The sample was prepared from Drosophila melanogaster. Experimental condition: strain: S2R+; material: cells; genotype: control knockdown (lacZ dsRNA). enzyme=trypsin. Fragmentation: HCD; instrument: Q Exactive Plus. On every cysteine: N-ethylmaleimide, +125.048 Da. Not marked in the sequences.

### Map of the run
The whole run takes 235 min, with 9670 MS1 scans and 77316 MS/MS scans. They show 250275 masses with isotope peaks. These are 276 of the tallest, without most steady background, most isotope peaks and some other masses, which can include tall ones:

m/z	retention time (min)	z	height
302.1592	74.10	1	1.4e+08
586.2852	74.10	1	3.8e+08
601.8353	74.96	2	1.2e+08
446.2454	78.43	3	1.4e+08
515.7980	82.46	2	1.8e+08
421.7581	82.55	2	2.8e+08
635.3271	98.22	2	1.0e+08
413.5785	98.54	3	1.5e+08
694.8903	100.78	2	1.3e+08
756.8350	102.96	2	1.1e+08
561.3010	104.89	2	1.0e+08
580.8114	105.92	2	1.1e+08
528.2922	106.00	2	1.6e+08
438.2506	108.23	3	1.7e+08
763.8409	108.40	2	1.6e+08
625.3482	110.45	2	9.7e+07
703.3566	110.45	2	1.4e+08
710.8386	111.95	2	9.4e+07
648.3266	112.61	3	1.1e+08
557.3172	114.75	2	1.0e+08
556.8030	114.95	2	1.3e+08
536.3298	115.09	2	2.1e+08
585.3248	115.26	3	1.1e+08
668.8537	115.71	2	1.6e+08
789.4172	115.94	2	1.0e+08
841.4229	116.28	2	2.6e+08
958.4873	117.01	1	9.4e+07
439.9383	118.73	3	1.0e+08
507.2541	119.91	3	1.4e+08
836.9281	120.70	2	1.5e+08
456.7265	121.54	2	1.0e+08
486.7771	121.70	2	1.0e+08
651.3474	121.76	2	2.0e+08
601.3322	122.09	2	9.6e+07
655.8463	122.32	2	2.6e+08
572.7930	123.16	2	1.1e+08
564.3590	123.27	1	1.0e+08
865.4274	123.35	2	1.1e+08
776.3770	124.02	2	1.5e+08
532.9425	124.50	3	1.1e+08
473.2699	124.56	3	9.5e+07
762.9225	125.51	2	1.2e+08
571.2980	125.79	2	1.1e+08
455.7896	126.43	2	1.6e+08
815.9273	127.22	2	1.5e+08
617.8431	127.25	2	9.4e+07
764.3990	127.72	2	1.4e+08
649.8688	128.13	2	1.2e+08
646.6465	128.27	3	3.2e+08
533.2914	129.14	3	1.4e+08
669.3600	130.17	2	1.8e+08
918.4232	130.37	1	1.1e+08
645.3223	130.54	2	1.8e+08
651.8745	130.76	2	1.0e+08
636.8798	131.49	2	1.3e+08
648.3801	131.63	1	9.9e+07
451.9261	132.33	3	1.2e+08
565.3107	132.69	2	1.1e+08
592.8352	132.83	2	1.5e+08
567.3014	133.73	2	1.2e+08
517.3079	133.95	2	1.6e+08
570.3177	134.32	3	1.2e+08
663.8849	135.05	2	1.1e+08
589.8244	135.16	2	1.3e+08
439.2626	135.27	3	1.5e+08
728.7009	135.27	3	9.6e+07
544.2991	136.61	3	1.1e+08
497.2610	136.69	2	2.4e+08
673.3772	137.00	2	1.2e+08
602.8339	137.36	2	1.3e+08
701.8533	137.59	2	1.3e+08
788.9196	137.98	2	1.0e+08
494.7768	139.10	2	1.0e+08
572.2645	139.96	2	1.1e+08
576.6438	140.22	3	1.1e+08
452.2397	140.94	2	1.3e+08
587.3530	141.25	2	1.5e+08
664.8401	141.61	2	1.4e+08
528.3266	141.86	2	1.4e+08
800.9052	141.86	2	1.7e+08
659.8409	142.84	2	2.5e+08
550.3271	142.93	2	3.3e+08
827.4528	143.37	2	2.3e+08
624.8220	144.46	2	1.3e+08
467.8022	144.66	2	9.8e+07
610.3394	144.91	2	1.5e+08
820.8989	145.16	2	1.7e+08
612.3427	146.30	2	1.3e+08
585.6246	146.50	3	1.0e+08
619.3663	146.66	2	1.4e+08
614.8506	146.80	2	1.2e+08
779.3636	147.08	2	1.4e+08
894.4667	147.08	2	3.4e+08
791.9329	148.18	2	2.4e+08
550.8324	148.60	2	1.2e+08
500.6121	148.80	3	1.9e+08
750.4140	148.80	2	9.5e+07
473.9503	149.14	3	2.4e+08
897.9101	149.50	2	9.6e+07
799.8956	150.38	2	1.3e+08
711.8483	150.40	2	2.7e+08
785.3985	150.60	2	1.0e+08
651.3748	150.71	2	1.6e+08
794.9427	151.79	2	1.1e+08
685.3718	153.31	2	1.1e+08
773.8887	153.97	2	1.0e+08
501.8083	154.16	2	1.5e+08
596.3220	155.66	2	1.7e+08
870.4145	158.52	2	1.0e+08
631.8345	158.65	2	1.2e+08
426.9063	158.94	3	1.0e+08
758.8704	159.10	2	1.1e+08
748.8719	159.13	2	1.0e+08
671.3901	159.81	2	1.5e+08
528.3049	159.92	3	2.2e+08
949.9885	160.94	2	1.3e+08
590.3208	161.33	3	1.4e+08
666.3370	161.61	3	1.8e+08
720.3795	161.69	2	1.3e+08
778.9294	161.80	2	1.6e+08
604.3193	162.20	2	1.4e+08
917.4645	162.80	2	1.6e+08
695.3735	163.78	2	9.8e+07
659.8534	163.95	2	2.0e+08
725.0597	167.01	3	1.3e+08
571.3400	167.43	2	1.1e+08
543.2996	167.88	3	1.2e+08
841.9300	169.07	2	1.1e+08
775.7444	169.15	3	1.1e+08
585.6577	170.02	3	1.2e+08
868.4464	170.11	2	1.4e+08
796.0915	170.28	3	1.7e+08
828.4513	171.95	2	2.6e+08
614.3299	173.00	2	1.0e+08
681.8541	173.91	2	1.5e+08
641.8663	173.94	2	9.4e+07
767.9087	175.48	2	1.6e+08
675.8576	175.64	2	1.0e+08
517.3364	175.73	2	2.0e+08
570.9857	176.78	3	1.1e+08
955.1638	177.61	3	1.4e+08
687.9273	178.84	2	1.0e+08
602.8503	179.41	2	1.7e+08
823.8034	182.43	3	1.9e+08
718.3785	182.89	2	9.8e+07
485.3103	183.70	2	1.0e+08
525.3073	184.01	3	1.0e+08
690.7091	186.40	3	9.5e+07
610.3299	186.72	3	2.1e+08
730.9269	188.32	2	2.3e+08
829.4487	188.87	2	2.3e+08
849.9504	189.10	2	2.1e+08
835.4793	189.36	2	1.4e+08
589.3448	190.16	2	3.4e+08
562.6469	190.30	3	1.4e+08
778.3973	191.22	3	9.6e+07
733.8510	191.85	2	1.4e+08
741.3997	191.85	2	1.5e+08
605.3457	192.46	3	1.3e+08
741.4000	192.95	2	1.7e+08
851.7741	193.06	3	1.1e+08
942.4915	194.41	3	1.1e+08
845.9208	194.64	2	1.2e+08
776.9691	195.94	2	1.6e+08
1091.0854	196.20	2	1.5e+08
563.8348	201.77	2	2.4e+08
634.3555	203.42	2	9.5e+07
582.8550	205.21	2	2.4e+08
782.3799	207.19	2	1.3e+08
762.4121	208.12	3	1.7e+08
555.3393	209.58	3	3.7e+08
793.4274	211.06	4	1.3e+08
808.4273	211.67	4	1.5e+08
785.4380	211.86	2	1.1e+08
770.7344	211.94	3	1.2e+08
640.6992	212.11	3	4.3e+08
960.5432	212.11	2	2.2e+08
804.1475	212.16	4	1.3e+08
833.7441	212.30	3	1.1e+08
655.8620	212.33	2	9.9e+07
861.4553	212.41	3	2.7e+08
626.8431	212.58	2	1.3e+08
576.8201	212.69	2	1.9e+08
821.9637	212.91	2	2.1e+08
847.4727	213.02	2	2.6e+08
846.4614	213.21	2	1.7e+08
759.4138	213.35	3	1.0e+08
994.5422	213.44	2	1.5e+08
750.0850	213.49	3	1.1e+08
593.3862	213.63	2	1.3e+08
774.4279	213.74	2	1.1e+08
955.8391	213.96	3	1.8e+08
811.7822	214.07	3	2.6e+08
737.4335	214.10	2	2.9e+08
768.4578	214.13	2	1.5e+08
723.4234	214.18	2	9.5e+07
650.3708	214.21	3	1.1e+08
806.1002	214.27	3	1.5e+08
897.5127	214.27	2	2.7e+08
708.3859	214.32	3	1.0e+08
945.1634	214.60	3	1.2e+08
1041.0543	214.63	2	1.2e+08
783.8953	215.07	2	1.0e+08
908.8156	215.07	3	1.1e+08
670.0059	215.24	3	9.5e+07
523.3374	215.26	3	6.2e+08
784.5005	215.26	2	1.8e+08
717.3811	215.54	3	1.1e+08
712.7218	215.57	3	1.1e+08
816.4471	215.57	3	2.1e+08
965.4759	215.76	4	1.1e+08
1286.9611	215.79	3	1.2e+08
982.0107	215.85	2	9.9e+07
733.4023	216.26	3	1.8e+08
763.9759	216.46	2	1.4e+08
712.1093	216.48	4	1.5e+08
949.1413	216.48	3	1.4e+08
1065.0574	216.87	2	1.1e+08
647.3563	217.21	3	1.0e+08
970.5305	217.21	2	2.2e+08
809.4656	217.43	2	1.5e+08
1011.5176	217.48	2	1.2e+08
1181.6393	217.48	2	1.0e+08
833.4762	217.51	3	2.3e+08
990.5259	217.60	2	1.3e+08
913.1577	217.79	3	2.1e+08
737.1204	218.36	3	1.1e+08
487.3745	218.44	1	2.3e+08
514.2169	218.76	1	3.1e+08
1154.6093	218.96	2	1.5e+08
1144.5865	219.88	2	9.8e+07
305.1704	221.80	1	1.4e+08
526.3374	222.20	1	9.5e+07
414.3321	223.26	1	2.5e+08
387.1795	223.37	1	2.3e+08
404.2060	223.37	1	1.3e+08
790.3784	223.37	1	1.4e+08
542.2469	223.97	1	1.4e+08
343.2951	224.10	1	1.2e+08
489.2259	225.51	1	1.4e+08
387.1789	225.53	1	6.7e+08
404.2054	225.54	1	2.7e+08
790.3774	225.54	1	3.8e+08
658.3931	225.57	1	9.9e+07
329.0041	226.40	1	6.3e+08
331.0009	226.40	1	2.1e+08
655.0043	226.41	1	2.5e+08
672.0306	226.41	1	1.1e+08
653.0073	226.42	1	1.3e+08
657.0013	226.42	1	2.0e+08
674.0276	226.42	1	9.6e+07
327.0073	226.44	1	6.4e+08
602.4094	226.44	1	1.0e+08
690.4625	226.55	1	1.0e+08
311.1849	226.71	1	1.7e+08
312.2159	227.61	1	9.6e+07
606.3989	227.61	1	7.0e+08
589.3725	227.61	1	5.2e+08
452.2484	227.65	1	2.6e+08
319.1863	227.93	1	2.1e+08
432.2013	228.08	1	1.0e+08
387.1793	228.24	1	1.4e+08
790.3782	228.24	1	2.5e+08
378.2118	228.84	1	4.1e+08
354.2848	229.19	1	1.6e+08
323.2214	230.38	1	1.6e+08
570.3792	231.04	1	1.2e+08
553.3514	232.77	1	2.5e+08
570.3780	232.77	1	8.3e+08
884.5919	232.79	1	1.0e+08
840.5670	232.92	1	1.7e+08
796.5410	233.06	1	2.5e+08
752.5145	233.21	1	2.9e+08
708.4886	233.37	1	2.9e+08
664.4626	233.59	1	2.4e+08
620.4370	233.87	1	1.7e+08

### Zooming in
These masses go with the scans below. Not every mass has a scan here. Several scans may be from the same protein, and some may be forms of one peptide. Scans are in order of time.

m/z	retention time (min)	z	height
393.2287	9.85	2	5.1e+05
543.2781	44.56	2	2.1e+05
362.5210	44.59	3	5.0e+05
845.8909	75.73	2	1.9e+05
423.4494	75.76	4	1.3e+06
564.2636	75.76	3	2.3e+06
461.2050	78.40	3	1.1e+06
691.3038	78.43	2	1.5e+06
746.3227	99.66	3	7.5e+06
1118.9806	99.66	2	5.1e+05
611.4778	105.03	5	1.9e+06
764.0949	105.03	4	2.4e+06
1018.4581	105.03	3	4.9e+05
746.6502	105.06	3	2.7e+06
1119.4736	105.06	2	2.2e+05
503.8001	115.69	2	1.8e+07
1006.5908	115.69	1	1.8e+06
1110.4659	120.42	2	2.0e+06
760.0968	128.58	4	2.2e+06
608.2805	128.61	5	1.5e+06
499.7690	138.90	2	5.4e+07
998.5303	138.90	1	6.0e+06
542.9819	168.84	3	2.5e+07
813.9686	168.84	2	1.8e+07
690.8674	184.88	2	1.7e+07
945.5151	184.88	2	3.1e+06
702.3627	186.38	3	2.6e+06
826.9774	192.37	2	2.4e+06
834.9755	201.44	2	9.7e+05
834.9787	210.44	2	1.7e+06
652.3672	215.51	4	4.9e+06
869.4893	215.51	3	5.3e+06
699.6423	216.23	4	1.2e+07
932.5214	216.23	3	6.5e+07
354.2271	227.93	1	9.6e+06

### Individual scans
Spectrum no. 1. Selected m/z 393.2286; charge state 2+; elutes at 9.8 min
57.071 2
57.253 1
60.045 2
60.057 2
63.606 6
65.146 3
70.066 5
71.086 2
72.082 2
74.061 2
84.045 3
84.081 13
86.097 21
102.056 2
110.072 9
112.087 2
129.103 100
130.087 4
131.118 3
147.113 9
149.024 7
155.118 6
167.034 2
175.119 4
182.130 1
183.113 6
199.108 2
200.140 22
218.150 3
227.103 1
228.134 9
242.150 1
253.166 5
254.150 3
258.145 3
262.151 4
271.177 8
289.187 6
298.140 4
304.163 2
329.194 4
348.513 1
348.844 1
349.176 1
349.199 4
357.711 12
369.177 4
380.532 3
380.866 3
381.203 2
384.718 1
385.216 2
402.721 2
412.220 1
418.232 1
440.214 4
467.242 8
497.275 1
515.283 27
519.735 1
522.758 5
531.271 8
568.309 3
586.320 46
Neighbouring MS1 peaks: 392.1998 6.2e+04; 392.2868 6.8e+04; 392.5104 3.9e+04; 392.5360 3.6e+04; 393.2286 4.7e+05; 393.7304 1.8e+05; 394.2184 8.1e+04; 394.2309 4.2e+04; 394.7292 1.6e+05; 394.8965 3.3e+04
Explained peaks:
129.103  y1-H2O
586.320  y6
515.283  y5
200.140  b2
84.081  immonium K-NH3
357.711  y7++
147.113  y1
271.177  b3
289.187  y3
183.113  b2-NH3
70.066  immonium P
253.166  b3-H2O
349.199  y7-NH3++
369.177  int(APEA)
130.087  y1-NH3
298.140  int(APE)
568.309  b6
84.045  immonium E-H2O
218.150  y2
254.150  b3-NH3
258.145  y5++
102.056  immonium E
418.232  y4
384.718  precursor-NH3++
497.275  b5
182.130  b2-H2O
First choice: AKAPEAAK
Assignment confidence: 0.99
Protein: TEP1-F (Tep4, M9PDR0)

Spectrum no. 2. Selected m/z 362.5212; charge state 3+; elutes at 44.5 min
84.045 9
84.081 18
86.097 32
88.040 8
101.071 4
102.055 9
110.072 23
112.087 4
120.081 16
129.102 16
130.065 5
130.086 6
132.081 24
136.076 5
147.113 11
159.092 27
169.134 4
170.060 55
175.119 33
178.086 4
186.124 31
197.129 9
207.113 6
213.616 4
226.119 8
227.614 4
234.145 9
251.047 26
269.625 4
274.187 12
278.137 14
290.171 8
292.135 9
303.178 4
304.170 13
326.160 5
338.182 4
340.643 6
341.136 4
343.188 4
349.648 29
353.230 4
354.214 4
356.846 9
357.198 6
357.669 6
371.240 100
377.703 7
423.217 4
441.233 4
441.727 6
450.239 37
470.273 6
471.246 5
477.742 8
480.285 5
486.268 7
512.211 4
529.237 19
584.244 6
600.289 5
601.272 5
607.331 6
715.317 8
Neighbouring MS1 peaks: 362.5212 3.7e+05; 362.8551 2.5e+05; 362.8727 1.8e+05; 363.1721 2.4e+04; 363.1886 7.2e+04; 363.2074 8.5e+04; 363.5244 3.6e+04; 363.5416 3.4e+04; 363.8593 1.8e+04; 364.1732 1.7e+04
Explained peaks:
371.240  y3
450.239  y7++
175.119  y1
186.124  y3++
349.648  b5-NH3++
159.092  immonium W
529.237  int(RQED)
274.187  y2
84.045  immonium E-H2O
102.055  immonium E
292.135  b4-NH3++
356.846  precursor-NH3+++
197.129  int(PV)
715.317  b5
88.040  immonium D
486.268  y4
441.727  y7-NH3++
326.160  b2-NH3
471.246  b3
600.289  b4
343.188  b2
227.614  b3-NH3++
112.087  immonium R-NH3
441.233  y7-H2O++
353.230  y3-H2O
101.071  immonium Q
354.214  y3-NH3
169.134  int(PV-CO)
First choice: WRQEDPVR
Assignment confidence: 0.99
Protein: TEP1-F (Tep4, M9PDR0)

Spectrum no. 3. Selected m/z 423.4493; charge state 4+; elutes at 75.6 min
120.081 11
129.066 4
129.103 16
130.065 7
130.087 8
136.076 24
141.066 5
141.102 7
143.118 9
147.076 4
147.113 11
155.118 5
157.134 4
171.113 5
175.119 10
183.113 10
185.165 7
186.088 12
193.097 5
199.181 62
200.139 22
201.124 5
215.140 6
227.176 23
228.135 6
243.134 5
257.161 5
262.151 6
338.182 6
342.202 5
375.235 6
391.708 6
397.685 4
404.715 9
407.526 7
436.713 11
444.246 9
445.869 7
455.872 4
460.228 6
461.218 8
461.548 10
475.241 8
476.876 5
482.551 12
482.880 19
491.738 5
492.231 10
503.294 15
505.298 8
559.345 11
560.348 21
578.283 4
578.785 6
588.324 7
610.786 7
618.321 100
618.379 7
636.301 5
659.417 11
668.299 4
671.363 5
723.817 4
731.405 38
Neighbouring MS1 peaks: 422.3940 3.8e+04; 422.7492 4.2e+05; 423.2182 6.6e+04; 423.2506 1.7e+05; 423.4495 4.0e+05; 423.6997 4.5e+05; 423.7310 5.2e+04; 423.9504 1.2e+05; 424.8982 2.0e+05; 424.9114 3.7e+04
Explained peaks:
136.076  immonium Y
200.139  a2
436.713  y6++
175.119  y1
492.231  y7-NH3++
404.715  y6-CH4SO++
475.241  y3
588.324  y4
610.786  y9++
407.526  y9+++
445.869  y10+++
228.135  b2
578.785  y9-CH4SO++
338.182  y2
671.363  y5-CH4SO
636.301  y10-CH4SO++
723.817  y11-NH3++
668.299  y10++
First choice: NLQDGYQHM(ox)LHYR
Assignment confidence: 0.99
Protein: TEP1-F (Tep4, M9PDR0)

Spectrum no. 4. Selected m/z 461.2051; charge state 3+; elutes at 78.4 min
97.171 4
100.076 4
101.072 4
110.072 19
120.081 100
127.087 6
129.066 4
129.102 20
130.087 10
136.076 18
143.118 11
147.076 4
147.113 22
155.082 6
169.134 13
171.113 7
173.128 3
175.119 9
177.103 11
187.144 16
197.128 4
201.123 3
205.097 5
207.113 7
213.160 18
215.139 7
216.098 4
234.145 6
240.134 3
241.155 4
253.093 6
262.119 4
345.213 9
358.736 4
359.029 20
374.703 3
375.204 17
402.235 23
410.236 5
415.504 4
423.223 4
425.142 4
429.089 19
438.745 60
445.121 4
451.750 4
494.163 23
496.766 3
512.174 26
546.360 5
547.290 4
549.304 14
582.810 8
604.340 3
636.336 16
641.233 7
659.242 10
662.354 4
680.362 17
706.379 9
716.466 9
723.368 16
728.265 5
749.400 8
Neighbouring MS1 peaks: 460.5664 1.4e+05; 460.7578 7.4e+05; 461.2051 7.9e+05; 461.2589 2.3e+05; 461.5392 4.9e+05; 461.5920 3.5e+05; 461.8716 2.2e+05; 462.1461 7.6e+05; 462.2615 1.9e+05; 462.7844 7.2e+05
Explained peaks:
120.081  immonium F
512.174  b5
494.163  b5-H2O
402.235  y4
147.113  y1
129.102  y1-H2O
110.072  immonium H
636.336  y6
723.368  y7
549.304  y5
177.103  int(FG-CO)
130.087  y1-NH3
659.242  b6
345.213  y3
641.233  b6-H2O
155.082  int(GP)
253.093  b2
127.087  int(GP-CO)
728.265  b7-H2O
205.097  int(FG)
425.142  b4
First choice: HDDGSFSSFGPTK
Assignment confidence: 0.99
Protein: TEP1-F (Tep4, M9PDR0)

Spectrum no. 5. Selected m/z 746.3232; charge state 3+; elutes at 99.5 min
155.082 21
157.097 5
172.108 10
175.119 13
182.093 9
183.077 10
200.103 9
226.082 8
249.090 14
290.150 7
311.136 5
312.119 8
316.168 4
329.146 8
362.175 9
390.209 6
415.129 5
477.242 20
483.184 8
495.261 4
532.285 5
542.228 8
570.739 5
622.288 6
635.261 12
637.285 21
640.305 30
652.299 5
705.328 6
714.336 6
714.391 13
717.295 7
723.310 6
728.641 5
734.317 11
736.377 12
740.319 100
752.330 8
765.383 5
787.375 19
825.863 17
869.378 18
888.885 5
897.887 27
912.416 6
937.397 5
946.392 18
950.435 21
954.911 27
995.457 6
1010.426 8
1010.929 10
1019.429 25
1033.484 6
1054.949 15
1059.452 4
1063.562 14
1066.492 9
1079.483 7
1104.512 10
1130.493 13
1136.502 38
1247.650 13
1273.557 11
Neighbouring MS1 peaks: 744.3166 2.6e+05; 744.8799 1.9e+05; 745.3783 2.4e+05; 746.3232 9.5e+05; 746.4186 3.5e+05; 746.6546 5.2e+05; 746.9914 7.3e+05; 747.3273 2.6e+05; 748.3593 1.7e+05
Explained peaks:
740.319  precursor-H2O+++
1136.502  y9
640.305  y5
897.887  y15++
954.911  y16++
1019.429  y17++
950.435  y7
637.285  y10++
477.242  y4
787.375  y6
946.392  b9-H2O
869.378  y14++
825.863  y13++
1054.949  y18++
175.119  y1
635.261  b12-H2O++
734.317  b7
1273.557  y10
183.077  b2-NH3
1010.929  y17-H2O++ 13C
172.108  a2
200.103  b2
182.093  b2-H2O
329.146  b3
752.330  y12++
483.184  b5-NH3
542.228  b10-H2O++
312.119  b3-NH3
1010.426  y17-H2O++
1079.483  y8
390.209  y3
888.885  y15-H2O++
570.739  b11-H2O++
311.136  b3-H2O
First choice: QAENGSFTEHGEYFYSSQR
Assignment confidence: 0.99
Protein: TEP1-F (Tep4, M9PDR0)

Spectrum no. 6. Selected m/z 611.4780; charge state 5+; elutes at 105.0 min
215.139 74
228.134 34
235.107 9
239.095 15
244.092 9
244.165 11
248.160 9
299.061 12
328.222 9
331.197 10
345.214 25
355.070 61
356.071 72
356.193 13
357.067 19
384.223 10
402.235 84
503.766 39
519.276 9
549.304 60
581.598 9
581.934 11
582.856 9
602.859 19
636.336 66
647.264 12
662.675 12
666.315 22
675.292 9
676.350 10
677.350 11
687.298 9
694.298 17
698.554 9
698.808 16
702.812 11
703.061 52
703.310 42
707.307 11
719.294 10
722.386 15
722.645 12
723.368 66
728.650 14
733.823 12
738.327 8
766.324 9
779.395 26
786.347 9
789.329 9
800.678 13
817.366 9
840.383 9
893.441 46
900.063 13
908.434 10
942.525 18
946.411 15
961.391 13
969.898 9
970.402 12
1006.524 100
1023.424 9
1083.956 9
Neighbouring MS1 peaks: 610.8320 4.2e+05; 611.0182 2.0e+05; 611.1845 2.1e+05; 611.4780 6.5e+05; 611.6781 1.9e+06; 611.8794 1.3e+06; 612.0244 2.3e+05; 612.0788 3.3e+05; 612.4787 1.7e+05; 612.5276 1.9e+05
Compared with scan 4, the neutral mass is about 1671.76 Da heavier. Shared peaks include scan 4's y3, y4, y5, y6 and y7.
Explained peaks:
402.235  y4
636.336  y6
723.368  y7
549.304  y5
228.134  b2
345.214  y3
728.650  b18+++
900.063  y23+++
356.193  b3
384.223  y4-H2O
248.160  y2
1083.956  b18-NH3++
First choice: NLQDGYQHM(ox)LHYRHDDGSFSSFGPTK
Assignment confidence: 0.90
Protein: TEP1-F (Tep4, M9PDR0)
Another precursor seems to contribute: TILNLM(ox)TSSPK [z=2] - b2 215.139, y2 244.165, b3 328.222, y3 331.197, y5 519.276, y6 666.315, y7 779.395, y8 893.441, y9 1006.524

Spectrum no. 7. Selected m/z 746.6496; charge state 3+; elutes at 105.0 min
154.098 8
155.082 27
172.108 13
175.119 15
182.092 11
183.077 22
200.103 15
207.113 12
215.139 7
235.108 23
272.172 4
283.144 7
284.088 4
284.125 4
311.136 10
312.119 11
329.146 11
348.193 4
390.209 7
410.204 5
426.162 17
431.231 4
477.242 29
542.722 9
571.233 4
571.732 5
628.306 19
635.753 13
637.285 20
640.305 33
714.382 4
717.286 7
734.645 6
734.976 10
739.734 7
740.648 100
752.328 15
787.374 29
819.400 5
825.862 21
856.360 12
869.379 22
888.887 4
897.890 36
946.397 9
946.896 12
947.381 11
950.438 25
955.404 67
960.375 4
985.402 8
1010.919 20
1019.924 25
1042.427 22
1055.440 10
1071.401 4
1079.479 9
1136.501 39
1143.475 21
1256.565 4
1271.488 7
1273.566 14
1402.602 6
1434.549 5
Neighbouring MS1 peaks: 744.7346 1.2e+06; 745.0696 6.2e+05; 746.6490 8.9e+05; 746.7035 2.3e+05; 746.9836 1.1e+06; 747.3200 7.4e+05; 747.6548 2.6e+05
Against scan 5, the neutral mass is about 0.98 Da heavier. Shared peaks include that scan's y8, y9, y10, y10++, y12++, y13++, y14++ and y15++. Shifted by that mass, divided by the ion's charge: scan 5's y16++ to 955.404, y17++ to 1019.924, y18++ to 1055.440.
Explained peaks:
740.648  precursor-H2O+++
955.404  y16++
1136.501  y9
897.890  y15++
640.305  y5
477.242  y4
787.374  y6
950.438  y7
1019.924  y17++
235.108  int(SF)
869.379  y14++
183.077  b2-NH3
825.862  y13++
637.285  y10++
1010.919  y17-H2O++
426.162  b4-H2O
175.119  y1
752.328  y12++
200.103  b2
1273.566  y10
172.108  a2
635.753  b12-H2O++
946.896  y16-NH3++
207.113  int(SF-CO)
182.092  b2-H2O
329.146  b3
947.381  b9-H2O
312.119  b3-NH3
1055.440  y18++
311.136  b3-H2O
542.722  b10-H2O++
946.397  y16-H2O++
1079.479  y8
717.286  b7-H2O
390.209  y3
1271.488  b12-NH3
1402.602  y11
571.732  b11-H2O++ 13C
1434.549  b13-NH3
888.887  y15-H2O++
571.233  b11-H2O++
First choice: QAEN(deam)GSFTEHGEYFYSSQR
Assignment confidence: 0.99
Protein: TEP1-F (Tep4, M9PDR0)

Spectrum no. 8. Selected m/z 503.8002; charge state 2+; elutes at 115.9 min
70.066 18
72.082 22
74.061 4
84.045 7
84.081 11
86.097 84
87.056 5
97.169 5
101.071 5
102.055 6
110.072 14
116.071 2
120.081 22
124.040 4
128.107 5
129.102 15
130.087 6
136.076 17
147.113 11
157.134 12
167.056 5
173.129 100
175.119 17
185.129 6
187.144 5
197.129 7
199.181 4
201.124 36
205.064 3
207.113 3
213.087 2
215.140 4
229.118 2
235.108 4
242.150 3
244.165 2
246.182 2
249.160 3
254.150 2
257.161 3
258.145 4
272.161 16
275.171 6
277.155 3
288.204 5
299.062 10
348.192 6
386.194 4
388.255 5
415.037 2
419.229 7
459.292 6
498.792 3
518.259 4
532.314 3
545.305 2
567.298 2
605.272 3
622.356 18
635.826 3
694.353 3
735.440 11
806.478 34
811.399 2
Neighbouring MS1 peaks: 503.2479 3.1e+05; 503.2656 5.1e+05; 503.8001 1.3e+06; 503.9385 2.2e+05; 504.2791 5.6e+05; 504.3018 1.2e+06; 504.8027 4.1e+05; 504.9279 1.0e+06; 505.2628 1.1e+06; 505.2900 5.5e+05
Explained peaks:
173.129  a2
86.097  immonium L/I
201.124  b2
806.478  y7
622.356  y5
136.076  immonium Y
272.161  b3
129.102  y1-H2O
157.134  int(IA-CO)
84.081  immonium K-NH3
735.440  y6
147.113  y1
84.045  immonium Q-NH3
419.229  int(AIYA)
185.129  int(IA)
130.087  y1-NH3
275.171  y2
459.292  y4
348.192  int(AIY)
101.071  immonium Q
388.255  y3
258.145  y2-NH3
235.108  int(YA)
249.160  int(IY-CO)
207.113  int(YA-CO)
242.150  int(LQ)
257.161  y2-H2O
277.155  int(IY)
254.150  b3-H2O
244.165  a3
First choice: SIAIYALQK
Assignment confidence: 0.99
Protein: TEP1-F (Tep4, M9PDR0)

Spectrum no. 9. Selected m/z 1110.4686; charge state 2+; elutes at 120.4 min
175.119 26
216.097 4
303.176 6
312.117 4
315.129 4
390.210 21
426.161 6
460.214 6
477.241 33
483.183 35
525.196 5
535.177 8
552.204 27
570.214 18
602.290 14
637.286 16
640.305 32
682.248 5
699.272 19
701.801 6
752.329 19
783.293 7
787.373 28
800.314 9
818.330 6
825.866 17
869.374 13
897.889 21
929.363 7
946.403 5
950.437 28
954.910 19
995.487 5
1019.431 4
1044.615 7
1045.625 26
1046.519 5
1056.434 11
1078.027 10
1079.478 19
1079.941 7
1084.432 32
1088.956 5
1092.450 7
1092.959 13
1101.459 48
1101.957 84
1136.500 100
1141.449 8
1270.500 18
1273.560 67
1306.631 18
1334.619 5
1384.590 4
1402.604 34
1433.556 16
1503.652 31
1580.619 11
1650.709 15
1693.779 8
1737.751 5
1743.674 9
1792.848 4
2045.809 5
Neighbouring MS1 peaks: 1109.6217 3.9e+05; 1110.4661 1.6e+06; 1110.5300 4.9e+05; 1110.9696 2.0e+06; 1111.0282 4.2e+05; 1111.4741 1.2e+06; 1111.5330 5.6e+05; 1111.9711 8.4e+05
Relative to scan 5, the neutral mass is about 17.03 Da lighter. The peaks in common include that scan's y10, y10++, y12++, y13++, y14++, y15++, y16++ and y17++. Shifted by that mass: that scan's b3 to 312.117.
Explained peaks:
1136.500  y9
1101.957  precursor-NH3++
1273.560  y10
1101.459  precursor-H2O++
483.183  b5
1402.604  y11
477.241  y4
1084.432  b10
640.305  y5
1503.652  y12
950.437  y7
787.373  y6
552.204  b6-H2O
175.119  y1
390.210  y3
897.889  y15++
752.329  y12++
1079.478  y8
954.910  y16++
699.272  b7-H2O
1270.500  b12
570.214  b6
825.866  y13++
1433.556  b13
637.286  y10++
1650.709  y13
869.374  y14++
1580.619  b14
1056.434  a10
800.314  b8-H2O
1141.449  b11
929.363  b9-H2O
818.330  b8
303.176  y2
426.161  b4
460.214  y4-NH3
701.801  y11++
1737.751  y14
2045.809  b18
946.403  y16-NH3++
1019.431  y17++
216.097  int(SQ)
315.129  int(AEN)
1384.590  y11-H2O
312.117  b3
First choice: (pyro)-QAENGSFTEHGEYFYSSQR
Assignment confidence: 0.99
Protein: TEP1-F (Tep4, M9PDR0)

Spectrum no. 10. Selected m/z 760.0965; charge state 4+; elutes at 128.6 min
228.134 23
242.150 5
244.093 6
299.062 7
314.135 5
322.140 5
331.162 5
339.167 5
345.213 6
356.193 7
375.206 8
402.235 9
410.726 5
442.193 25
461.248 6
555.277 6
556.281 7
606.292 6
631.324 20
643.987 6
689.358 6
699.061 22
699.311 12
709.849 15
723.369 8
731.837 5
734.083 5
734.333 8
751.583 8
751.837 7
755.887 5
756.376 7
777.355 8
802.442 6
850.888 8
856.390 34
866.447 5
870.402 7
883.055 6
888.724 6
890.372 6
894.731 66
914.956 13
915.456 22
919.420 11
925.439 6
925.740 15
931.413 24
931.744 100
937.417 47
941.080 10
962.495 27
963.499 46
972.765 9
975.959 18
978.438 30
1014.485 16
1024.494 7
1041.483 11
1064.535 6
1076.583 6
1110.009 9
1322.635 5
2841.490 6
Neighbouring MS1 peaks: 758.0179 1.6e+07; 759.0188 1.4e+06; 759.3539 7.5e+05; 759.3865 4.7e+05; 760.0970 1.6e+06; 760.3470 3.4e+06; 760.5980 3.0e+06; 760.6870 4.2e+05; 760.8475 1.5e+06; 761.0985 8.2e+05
Relative to scan 6, this peptide measures about 16.00 Da lighter. Shared peaks include that scan's b2, b3, y3, y4 and y7. Shifted by that mass, divided by the ion's charge: scan 6's y23+++ to 894.731.
Explained peaks:
894.731  y23+++
937.417  y24+++
856.390  y22+++
228.134  b2
975.959  y17++
1014.485  y10
919.420  y16++
1041.483  y18++
1110.009  y19++
402.235  y4
850.888  y15++
723.369  y7
356.193  b3
345.213  y3
339.167  b3-NH3
322.140  int(SFS)
First choice: NLQDGYQHMLHYRHDDGSFSSFGPTK
Assignment confidence: 0.90
Protein: TEP1-F (Tep4, M9PDR0)

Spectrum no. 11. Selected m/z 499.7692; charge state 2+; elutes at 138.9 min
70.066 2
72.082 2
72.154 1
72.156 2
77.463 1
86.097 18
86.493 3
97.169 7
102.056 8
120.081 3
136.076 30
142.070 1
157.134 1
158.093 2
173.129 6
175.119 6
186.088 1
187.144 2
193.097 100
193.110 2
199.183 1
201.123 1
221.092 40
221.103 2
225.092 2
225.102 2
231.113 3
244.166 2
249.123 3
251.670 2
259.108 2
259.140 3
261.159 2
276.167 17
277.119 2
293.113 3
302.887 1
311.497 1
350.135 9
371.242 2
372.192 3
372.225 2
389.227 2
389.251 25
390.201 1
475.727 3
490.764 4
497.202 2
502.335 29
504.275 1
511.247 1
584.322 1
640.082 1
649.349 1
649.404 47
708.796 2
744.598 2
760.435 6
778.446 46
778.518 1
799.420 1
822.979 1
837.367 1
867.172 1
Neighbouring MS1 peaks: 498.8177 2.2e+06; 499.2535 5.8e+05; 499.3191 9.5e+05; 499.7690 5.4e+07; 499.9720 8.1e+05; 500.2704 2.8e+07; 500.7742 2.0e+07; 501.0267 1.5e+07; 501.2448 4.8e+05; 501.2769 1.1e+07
Explained peaks:
193.097  a2
649.404  y5
778.446  y6
221.092  b2
136.076  immonium Y
502.335  y4
389.251  y3
86.097  immonium L/I
276.167  y2
350.135  b3
102.056  immonium E
760.435  y6-H2O
175.119  y1
490.764  precursor-H2O++
249.123  int(EF-CO)
120.081  immonium F
259.140  y2-NH3
372.192  int(EFL-H2O)
293.113  int(YE)
277.119  int(EF)
497.202  b4
372.225  y3-NH3
371.242  y3-H2O
259.108  int(EF-H2O)
251.670  y4++
158.093  y1-NH3
261.159  int(FL)
390.201  int(EFL)
First choice: GYEFLLTR
Assignment confidence: 0.99
Protein: TEP1-F (Tep4, M9PDR0)

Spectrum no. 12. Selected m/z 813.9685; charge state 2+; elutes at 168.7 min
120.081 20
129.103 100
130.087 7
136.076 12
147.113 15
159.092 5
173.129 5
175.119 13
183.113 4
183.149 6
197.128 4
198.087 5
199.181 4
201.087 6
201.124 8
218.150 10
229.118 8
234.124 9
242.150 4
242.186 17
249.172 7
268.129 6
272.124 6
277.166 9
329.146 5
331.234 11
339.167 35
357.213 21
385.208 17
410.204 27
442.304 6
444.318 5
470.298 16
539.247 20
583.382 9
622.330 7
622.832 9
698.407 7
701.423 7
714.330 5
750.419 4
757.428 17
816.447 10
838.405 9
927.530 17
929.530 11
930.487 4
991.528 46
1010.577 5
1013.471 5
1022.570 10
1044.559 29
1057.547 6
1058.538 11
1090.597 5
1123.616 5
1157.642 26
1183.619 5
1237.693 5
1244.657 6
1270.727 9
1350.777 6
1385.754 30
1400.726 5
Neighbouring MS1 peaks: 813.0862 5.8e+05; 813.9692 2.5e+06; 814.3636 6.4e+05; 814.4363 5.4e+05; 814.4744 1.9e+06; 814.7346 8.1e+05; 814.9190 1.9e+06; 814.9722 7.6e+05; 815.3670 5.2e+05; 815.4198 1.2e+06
Explained peaks:
129.103  y1-H2O
1385.754  y12
1044.559  y9
1157.642  y10
357.213  b3
242.186  b2
757.428  y13++
470.298  b4
147.113  y1
331.234  y3
929.530  y8
218.150  y2
816.447  y7
1270.727  y11
583.382  b5
201.124  y2-NH3
130.087  y1-NH3
701.423  y6
698.407  b6
442.304  a4
444.318  y4
1183.619  b10
First choice: IKDIIDLDEQILAK
Assignment confidence: 0.99
Protein: TEP1-F (Tep4, M9PDR0)

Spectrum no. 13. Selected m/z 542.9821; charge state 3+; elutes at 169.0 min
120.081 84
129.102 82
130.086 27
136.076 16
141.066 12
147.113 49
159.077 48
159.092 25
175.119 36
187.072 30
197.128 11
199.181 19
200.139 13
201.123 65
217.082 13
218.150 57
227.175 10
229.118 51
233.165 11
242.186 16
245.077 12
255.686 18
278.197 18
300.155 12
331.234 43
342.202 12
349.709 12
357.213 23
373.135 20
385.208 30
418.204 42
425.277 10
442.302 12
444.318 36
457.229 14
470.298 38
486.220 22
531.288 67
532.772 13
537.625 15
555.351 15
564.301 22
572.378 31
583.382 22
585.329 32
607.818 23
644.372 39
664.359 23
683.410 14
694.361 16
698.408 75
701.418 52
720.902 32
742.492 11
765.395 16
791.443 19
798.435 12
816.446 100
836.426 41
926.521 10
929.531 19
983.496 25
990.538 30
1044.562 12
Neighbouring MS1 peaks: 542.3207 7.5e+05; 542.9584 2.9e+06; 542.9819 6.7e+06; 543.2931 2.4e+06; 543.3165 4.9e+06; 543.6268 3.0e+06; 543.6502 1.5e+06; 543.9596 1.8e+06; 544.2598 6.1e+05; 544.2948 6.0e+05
The same neutral mass as scan 12, at another charge and at about the same time. Shared peaks include scan 12's y1, y2, y3, y4, y6, y7, y8 and y9.
Explained peaks:
816.446  y7
129.102  y1-H2O
698.408  b6
201.123  y2-NH3
218.150  y2
701.418  y6
229.118  int(DI)
147.113  y1
331.234  y3
470.298  b4
444.318  y4
572.378  y5
130.086  y1-NH3
357.213  b3
583.382  b5
486.220  int(LDEQ)
373.135  int(DEQ)
199.181  int(II-CO)
929.531  y8
242.186  b2
555.351  y5-NH3
683.410  y6-H2O
457.229  int(DIID)
217.082  int(DE-CO)
200.139  y2-H2O
1044.562  y9
342.202  int(DII)
349.709  b6++
442.302  a4
245.077  int(DE)
798.435  y7-H2O
926.521  b8
227.175  int(II)
First choice: IKDIIDLDEQILAK
Assignment confidence: 0.99
Protein: TEP1-F (Tep4, M9PDR0)
Another precursor seems to contribute: DALISHGAAFLLQDR [z=3] - y1 175.119, b2 187.072, b3 300.155, y3 418.204, y4 531.288, y5 644.372, b8 765.395, y6 791.443, b9 836.426, b10 983.496, y9 990.538

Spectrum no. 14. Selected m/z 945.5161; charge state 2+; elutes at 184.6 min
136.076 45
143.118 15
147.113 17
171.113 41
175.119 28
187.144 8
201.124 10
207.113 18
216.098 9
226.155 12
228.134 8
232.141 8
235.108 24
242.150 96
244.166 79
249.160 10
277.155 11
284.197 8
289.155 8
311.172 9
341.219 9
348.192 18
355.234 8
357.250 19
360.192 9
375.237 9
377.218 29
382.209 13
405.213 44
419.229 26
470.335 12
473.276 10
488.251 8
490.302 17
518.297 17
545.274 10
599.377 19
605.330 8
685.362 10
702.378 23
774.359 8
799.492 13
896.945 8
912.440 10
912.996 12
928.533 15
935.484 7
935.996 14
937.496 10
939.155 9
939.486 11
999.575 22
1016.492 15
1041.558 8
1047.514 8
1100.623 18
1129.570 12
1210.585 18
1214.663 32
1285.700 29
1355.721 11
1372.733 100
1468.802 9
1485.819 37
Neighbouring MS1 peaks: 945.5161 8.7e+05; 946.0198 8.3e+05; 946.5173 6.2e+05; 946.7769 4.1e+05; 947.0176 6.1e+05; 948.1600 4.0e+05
Explained peaks:
1372.733  y13
242.150  b3
244.166  y2
136.076  immonium Y
405.213  b4
171.113  b2
1485.819  y14
1214.663  y11
377.218  a4
1285.700  y12
235.108  int(AY)
999.575  y9
599.377  y5
357.250  y3
1100.623  y10
348.192  int(AYL)
207.113  int(AY-CO)
518.297  b5
147.113  y1
490.302  a5
928.533  y8
143.118  a2
799.492  y7
470.335  y4
226.155  y2-H2O
277.155  int(YL)
249.160  int(YL-CO)
201.124  int(LS)
1468.802  y14-NH3
216.098  int(NT)
605.330  b6
First choice: AVAYLSANTAESIELLPK
Assignment confidence: 0.99
Protein: TEP1-F (Tep4, M9PDR0)

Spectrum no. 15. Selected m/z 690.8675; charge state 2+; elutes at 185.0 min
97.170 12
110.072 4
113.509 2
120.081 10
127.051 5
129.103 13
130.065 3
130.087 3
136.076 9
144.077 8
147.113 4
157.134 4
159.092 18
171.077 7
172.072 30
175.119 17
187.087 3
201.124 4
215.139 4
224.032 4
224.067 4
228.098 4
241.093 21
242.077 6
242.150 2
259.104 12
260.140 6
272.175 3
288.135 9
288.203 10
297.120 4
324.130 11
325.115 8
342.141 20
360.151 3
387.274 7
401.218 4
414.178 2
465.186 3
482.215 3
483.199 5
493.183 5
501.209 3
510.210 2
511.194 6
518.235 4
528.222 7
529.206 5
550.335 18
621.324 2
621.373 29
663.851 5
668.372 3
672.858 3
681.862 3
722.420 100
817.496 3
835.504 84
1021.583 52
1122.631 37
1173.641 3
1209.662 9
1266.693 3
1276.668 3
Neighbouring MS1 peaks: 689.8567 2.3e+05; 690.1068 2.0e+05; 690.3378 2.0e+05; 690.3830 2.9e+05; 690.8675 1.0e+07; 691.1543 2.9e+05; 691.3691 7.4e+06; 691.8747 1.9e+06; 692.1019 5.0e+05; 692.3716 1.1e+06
Explained peaks:
722.420  y6
835.504  y7
1021.583  y8
1122.631  y9
172.072  b2
621.373  y5
241.093  b3-H2O
342.141  b4-H2O
159.092  immonium W
550.335  y4
175.119  y1
259.104  b3
288.203  y2
1209.662  y10
288.135  int(TW)
136.076  immonium Y
144.077  a2
528.222  b5-H2O
387.274  y3
260.140  int(TW-CO)
242.077  b3-NH3
529.206  b5-NH3
215.139  int(LT)
401.218  int(TWL)
360.151  b4
817.496  y7-H2O
681.862  precursor-H2O++
1266.693  y11
First choice: NGSTWLTAYVLR
Assignment confidence: 0.99
Protein: TEP1-F (Tep4, M9PDR0)

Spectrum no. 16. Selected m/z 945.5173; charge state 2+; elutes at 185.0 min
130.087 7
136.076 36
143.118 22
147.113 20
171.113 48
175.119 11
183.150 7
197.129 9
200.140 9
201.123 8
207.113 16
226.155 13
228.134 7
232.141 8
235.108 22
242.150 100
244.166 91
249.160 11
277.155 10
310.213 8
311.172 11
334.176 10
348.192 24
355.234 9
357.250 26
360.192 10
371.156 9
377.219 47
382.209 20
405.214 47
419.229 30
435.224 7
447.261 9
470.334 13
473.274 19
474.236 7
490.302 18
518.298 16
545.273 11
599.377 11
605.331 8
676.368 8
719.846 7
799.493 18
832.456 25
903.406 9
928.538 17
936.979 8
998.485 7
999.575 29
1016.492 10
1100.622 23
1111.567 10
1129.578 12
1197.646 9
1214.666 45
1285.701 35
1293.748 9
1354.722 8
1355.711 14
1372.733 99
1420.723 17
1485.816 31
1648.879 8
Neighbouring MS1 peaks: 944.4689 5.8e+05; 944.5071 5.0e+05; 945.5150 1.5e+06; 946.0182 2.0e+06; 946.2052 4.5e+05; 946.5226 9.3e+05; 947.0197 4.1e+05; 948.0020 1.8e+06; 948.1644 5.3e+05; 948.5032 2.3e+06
The same precursor as scan 14 and at about the same time. Shared peaks include that scan's y7, y8, y9, y10, y11, y12, y13 and y14.
Explained peaks:
242.150  b3
1372.733  y13
244.166  y2
171.113  b2
377.219  a4
405.214  b4
1214.666  y11
136.076  immonium Y
1285.701  y12
1485.816  y14
999.575  y9
357.250  y3
348.192  int(AYL)
1100.622  y10
143.118  a2
235.108  int(AY)
147.113  y1
490.302  a5
799.493  y7
928.538  y8
518.298  b5
207.113  int(AY-CO)
1355.711  y13-NH3
226.155  y2-H2O
470.334  y4
599.377  y5
249.160  int(YL-CO)
277.155  int(YL)
334.176  int(VAY)
1197.646  y11-NH3
447.261  int(VAYL)
1354.722  y13-H2O
605.331  b6
201.123  int(LS)
1648.879  y15
676.368  b7
435.224  int(AYLS)
130.087  y1-NH3
First choice: AVAYLSANTAESIELLPK
Assignment confidence: 0.99
Protein: TEP1-F (Tep4, M9PDR0)

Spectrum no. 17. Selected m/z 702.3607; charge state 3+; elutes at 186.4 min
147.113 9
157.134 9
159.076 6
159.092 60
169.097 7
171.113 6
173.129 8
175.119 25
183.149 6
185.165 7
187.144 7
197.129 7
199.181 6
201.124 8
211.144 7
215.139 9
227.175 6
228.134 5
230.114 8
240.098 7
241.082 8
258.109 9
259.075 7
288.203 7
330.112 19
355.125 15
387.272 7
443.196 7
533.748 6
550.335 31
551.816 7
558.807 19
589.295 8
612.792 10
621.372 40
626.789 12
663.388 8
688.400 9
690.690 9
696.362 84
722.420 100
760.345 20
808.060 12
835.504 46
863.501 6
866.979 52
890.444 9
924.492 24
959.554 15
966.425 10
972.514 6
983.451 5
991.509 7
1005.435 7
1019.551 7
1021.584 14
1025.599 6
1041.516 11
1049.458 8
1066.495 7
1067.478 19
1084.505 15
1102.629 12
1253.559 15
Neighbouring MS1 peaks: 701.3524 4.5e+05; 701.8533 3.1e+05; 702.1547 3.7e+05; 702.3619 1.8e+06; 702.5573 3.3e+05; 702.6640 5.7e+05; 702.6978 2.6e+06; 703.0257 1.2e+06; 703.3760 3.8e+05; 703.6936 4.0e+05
Compared with scan 15, the neutral mass is about 724.34 Da heavier. The peaks in common include that scan's y1, y2, y3, y4, y5, y6, y7 and y8. Moved by the same mass: scan 15's b3 to 983.451 (b9 here), b4 to 1084.505 (b10 here).
Explained peaks:
722.420  y6
696.362  precursor-H2O+++
159.092  immonium W
866.979  y15++
835.504  y7
621.372  y5
550.335  y4
175.119  y1
924.492  y16++
1067.478  b10-NH3
1084.505  b10
355.125  b3-H2O
1253.559  b11-NH3
1021.584  y8
626.789  b11-H2O++
966.425  b9-NH3
215.139  int(LT)
258.109  b2
230.114  a2
241.082  b2-NH3
197.129  int(PV)
240.098  b2-H2O
387.272  y3
288.203  y2
1066.495  b10-H2O
187.144  int(LT-CO)
533.748  b10-H2O++
983.451  b9
First choice: QEDPVRNGSTWLTAYVLR
Assignment confidence: 0.99
Protein: TEP1-F (Tep4, M9PDR0)

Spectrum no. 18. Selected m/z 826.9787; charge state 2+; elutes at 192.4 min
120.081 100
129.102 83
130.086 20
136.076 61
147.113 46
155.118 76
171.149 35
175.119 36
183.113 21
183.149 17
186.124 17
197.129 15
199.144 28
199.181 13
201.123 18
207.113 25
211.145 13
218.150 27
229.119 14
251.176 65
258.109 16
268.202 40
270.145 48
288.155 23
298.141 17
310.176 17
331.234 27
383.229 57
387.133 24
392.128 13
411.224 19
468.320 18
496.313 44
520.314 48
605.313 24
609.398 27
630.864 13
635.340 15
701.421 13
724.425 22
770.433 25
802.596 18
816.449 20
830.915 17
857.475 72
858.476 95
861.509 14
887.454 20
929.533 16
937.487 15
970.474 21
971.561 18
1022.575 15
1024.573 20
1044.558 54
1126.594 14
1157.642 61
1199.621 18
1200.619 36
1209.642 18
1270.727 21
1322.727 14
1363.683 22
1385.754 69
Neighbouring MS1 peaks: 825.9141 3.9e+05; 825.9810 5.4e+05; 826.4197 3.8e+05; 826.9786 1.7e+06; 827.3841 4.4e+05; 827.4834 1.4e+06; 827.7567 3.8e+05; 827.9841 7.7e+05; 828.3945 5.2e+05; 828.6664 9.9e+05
Compared with scan 13, this peptide measures about 26.02 Da heavier. Shared peaks include that scan's y1, y2, y3, y6, y7, y8 and y9. Shifted by that mass: scan 13's b2 to 268.202, b3 to 383.229, b4 to 496.313, b5 to 609.398, b6 to 724.425.
Explained peaks:
129.102  y1-H2O
1385.754  y12
251.176  b2-NH3
1157.642  y10
383.229  b3
1044.558  y9
147.113  y1
496.313  b4
268.202  b2
331.234  y3
218.150  y2
609.398  b5
724.425  b6
1270.727  y11
130.086  y1-NH3
816.449  y7
201.123  y2-NH3
1209.642  b10
468.320  a4
929.533  y8
1322.727  b11
701.421  y6
First choice: (+26)-IKDIIDLDEQILAK
Assignment confidence: 0.90
Protein: TEP1-F (Tep4, M9PDR0)

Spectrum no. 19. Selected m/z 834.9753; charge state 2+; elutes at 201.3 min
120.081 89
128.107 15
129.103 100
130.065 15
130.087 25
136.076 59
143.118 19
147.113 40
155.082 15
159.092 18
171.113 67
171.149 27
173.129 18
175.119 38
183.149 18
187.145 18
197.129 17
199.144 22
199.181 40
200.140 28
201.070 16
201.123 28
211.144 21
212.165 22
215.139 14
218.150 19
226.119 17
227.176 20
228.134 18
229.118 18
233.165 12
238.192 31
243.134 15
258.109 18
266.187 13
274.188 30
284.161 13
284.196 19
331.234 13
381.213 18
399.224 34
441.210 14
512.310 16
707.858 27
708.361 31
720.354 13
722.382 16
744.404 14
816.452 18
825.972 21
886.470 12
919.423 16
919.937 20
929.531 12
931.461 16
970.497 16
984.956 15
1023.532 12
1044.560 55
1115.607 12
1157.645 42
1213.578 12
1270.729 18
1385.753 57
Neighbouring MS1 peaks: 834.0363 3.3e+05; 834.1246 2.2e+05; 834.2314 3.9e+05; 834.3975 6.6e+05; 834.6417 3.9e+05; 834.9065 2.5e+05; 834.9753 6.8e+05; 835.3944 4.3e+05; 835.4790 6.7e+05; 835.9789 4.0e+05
Relative to scan 13, the neutral mass is about 42.01 Da heavier. Recurring here: that scan's y1, y2, y3, y7, y8 and y9. Moved by the same mass: that scan's b2 to 284.196, b3 to 399.224, b4 to 512.310.
Explained peaks:
129.103  y1-H2O
1385.753  y12
1044.560  y9
1157.645  y10
147.113  y1
399.224  b3
200.140  y2-H2O
201.123  y2-NH3
130.087  y1-NH3
825.972  precursor-H2O++
218.150  y2
284.196  b2
1270.729  y11
381.213  b3-H2O
816.452  y7
512.310  b4
128.107  a1
266.187  b2-H2O
331.234  y3
929.531  y8
First choice: (ac)-IKDIIDLDEQILAK
Assignment confidence: 0.85
Other candidates: IK(ac)DIIDLDEQILAK - 0.05
The doubt is over which residue is modified.
Protein: TEP1-F (Tep4, M9PDR0)

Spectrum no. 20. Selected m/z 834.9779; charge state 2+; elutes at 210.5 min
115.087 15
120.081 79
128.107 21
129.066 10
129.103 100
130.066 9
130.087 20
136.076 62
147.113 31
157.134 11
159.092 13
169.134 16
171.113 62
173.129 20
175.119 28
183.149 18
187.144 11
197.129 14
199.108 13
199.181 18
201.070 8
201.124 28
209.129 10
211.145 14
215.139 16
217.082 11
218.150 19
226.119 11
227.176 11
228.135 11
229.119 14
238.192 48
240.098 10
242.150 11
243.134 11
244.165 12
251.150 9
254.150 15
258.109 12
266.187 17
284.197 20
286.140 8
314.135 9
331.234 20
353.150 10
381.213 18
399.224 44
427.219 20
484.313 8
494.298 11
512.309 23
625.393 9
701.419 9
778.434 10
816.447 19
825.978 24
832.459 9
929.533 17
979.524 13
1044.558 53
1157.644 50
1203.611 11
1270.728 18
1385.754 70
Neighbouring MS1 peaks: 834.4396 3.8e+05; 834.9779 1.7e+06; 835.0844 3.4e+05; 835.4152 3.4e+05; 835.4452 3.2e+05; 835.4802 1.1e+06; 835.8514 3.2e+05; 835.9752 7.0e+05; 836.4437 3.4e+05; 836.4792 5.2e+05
Explained peaks:
129.103  y1-H2O
1385.754  y12
1044.558  y9
1157.644  y10
399.224  b3
147.113  y1
201.124  y2-NH3
825.978  precursor-H2O++
512.309  b4
128.107  a1
130.087  y1-NH3
284.197  b2
331.234  y3
218.150  y2
816.447  y7
1270.728  y11
381.213  b3-H2O
929.533  y8
266.187  b2-H2O
494.298  b4-H2O
625.393  b5
701.419  y6
484.313  a4
First choice: (ac)-IKDIIDLDEQILAK
Assignment confidence: 0.50
Other candidates: IK(ac)DIIDLDEQILAK - 0.40
The doubt is over which residue is modified.
Protein: TEP1-F (Tep4, M9PDR0)

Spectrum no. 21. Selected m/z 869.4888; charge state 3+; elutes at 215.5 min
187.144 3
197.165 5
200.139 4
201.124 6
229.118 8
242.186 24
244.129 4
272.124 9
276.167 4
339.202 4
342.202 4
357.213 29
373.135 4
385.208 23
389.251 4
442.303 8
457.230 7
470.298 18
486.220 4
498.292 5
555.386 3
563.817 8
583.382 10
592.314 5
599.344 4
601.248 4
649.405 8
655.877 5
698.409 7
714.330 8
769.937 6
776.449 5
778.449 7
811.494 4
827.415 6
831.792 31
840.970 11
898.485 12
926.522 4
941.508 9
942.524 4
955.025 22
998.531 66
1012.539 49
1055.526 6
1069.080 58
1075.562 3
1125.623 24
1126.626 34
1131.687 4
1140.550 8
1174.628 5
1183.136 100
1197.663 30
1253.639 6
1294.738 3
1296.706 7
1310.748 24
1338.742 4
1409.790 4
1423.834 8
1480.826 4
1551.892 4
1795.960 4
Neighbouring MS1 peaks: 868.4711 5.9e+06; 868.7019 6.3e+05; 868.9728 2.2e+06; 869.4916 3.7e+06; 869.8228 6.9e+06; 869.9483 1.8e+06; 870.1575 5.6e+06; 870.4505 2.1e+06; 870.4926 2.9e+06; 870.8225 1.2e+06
Compared with scan 13, the neutral mass is about 979.52 Da heavier. The peaks in common include that scan's b2, b3, b4, b5, b6 and b8. Moved by the same mass: scan 13's y1 to 1126.626 (y9 here), y2 to 1197.663 (y10 here), y3 to 1310.748 (y11 here), y4 to 1423.834 (y12 here), y5 to 1551.892 (y13 here).
Explained peaks:
1183.136  y20++
998.531  y8
1069.080  y18++
1012.539  y17++
1126.626  y9
831.792  y21+++
1197.663  y10
357.213  b3
242.186  b2
1125.623  y19++
1310.748  y11
955.025  y16++
470.298  b4
898.485  y15++
840.970  y14++
583.382  b5
941.508  y7
229.118  int(DI)
1423.834  y12
442.303  a4
563.817  y9++
649.405  y5
1296.706  b11
698.409  b6
457.230  int(DIID)
778.449  y6
201.124  int(DI-CO)
655.877  y11++
776.449  y13++
592.314  b10++
1174.628  y20-NH3++
342.202  int(DII)
200.139  int(AK)
926.522  b8
373.135  int(DEQ)
276.167  y2
389.251  y3
339.202  b3-H2O
1480.826  b13
486.220  int(LDEQ)
1795.960  y15
1409.790  b12
811.494  b7
1551.892  y13
244.129  int(KD)
555.386  a5
First choice: IKDIIDLDEQILAKGYEFLLTR
Assignment confidence: 0.99
Protein: TEP1-F (Tep4, M9PDR0)

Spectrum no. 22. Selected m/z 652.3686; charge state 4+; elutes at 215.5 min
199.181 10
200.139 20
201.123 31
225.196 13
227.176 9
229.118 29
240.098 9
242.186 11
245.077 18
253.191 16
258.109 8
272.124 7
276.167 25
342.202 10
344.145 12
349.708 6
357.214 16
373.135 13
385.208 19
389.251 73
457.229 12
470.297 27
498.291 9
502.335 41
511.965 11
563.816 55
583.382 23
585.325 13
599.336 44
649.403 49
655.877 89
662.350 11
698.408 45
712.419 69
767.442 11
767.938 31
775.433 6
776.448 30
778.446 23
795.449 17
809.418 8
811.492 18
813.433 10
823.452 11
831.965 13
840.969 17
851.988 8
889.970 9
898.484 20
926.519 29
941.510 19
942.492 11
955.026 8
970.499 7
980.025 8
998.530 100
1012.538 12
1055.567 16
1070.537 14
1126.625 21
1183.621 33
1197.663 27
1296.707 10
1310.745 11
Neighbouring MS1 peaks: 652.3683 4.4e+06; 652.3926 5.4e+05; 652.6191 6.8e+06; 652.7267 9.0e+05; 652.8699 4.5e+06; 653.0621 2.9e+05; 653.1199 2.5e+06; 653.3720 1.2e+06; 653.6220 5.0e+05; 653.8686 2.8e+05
Same neutral mass as scan 21, in a different charge state and at about the same time. Shared peaks include that scan's y10, y11, y11++, y13++, y14++, y15++, y16++ and y17++.
Explained peaks:
998.530  y8
655.877  y11++
389.251  y3
712.419  y12++
563.816  y9++
649.403  y5
698.408  b6
599.336  y10++
502.335  y4
1183.621  b10
767.938  y13-NH3++
201.123  int(DI-CO)
776.448  y13++
229.118  int(DI)
926.519  b8
1197.663  y10
470.297  b4
276.167  y2
583.382  b5
778.446  y6
1126.625  y9
898.484  y15++
200.139  int(AK)
941.510  y7
245.077  int(DE)
811.492  b7
840.969  y14++
1055.567  b9
357.214  b3
831.965  y14-H2O++
373.135  int(DEQ)
1012.538  y17++
344.145  int(DLD)
457.229  int(DIID)
1310.745  y11
242.186  b2
767.442  y13-H2O++
199.181  int(II-CO)
342.202  int(DII)
1296.707  b11
227.176  int(II)
889.970  y15-NH3++
240.098  int(EQ-H2O)
955.026  y16++
258.109  int(EQ)
349.708  b6++
First choice: IKDIIDLDEQILAKGYEFLLTR
Assignment confidence: 0.99
Protein: TEP1-F (Tep4, M9PDR0)

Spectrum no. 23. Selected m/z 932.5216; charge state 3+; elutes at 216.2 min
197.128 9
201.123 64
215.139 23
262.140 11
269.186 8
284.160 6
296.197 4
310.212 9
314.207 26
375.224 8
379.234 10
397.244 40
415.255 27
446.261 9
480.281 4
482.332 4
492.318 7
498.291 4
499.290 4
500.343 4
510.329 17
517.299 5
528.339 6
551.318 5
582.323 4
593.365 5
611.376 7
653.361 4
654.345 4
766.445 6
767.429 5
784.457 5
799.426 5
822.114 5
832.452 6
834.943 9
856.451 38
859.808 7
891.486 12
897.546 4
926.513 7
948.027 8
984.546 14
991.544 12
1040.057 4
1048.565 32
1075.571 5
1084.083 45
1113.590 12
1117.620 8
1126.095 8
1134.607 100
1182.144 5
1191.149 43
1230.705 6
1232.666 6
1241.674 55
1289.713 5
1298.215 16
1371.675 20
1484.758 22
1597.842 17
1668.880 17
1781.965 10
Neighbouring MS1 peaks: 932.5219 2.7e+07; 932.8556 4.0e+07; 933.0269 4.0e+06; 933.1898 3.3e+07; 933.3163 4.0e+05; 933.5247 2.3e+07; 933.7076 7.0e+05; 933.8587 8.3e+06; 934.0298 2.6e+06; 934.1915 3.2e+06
Explained peaks:
1134.607  y21++
201.123  b2
1241.674  y23++
1084.083  y20++
1191.149  y22++
397.244  b4-H2O
856.451  y8
1048.565  y19++
415.255  b4
314.207  b3
215.139  int(LT)
1484.758  y13
1371.675  y12
1668.880  y15
510.329  b5-H2O
1597.842  y14
1298.215  y24++
984.546  y9
991.544  y18++
891.486  y16++
1113.590  y10
262.140  y2
1781.965  y16
197.128  int(LT-H2O)
446.261  y4
834.943  y15++
948.027  y17++
375.224  y3
1126.095  y21-NH3++
926.513  precursor-H2O+++
611.376  b6-H2O
1232.666  y23-H2O++
528.339  b5
1075.571  y20-NH3++
517.299  y5
799.426  y14++
1182.144  y22-H2O++
1289.713  y24-NH3++
296.197  b3-H2O
500.343  a5
499.290  y5-H2O
1040.057  y19-NH3++
First choice: SLLTLTANSLLALLEEEKPNQAAIDK
Assignment confidence: 0.99
Protein: TEP1-F (Tep4, M9PDR0)

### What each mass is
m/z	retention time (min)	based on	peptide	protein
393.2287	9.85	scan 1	AKAPEAAK	Tep4
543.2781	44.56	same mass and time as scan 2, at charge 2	WRQEDPVR	Tep4
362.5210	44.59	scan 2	WRQEDPVR	Tep4
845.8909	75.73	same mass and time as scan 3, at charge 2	NLQDGYQHM(ox)LHYR	Tep4
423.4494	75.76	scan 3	NLQDGYQHM(ox)LHYR	Tep4
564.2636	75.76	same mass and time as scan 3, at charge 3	NLQDGYQHM(ox)LHYR	Tep4
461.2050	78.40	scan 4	HDDGSFSSFGPTK	Tep4
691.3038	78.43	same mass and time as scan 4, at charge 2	HDDGSFSSFGPTK	Tep4
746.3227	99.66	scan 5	QAENGSFTEHGEYFYSSQR	Tep4
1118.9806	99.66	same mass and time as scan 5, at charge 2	QAENGSFTEHGEYFYSSQR	Tep4
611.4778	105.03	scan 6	NLQDGYQHM(ox)LHYRHDDGSFSSFGPTK	Tep4
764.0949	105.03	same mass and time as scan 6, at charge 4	NLQDGYQHM(ox)LHYRHDDGSFSSFGPTK	Tep4
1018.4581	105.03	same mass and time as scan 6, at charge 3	NLQDGYQHM(ox)LHYRHDDGSFSSFGPTK	Tep4
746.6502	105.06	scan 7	QAEN(deam)GSFTEHGEYFYSSQR	Tep4
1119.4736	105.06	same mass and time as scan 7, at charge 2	QAEN(deam)GSFTEHGEYFYSSQR	Tep4
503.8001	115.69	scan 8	SIAIYALQK	Tep4
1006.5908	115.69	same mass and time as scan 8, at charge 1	SIAIYALQK	Tep4
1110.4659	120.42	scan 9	(pyro)-QAENGSFTEHGEYFYSSQR	Tep4
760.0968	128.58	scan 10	NLQDGYQHMLHYRHDDGSFSSFGPTK	Tep4
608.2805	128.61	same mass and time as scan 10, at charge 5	NLQDGYQHMLHYRHDDGSFSSFGPTK	Tep4
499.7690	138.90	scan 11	GYEFLLTR	Tep4
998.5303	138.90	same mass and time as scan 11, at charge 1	GYEFLLTR	Tep4
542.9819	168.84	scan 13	IKDIIDLDEQILAK	Tep4
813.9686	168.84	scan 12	IKDIIDLDEQILAK	Tep4
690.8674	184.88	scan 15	NGSTWLTAYVLR	Tep4
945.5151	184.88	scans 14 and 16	AVAYLSANTAESIELLPK	Tep4
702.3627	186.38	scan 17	QEDPVRNGSTWLTAYVLR	Tep4
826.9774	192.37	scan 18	(+26)-IKDIIDLDEQILAK	Tep4
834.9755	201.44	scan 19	(ac)-IKDIIDLDEQILAK (site uncertain)	Tep4
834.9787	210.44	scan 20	(ac)-IKDIIDLDEQILAK (site uncertain)	Tep4
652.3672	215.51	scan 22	IKDIIDLDEQILAKGYEFLLTR	Tep4
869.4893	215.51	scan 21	IKDIIDLDEQILAKGYEFLLTR	Tep4
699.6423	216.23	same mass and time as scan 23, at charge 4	SLLTLTANSLLALLEEEKPNQAAIDK	Tep4
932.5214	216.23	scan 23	SLLTLTANSLLALLEEEKPNQAAIDK	Tep4
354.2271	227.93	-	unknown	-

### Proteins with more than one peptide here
- Scans 1, 2, 3, 4, 5, 6, 7, 8, 9, 10, 11, 12, 13, 14, 15, 16, 17, 18, 19, 20, 21, 22 and 23: 14 peptides of TEP1-F (Tep4, M9PDR0). These scans cover residues 1031-1076 and 1081-1182 of its 1498 residues.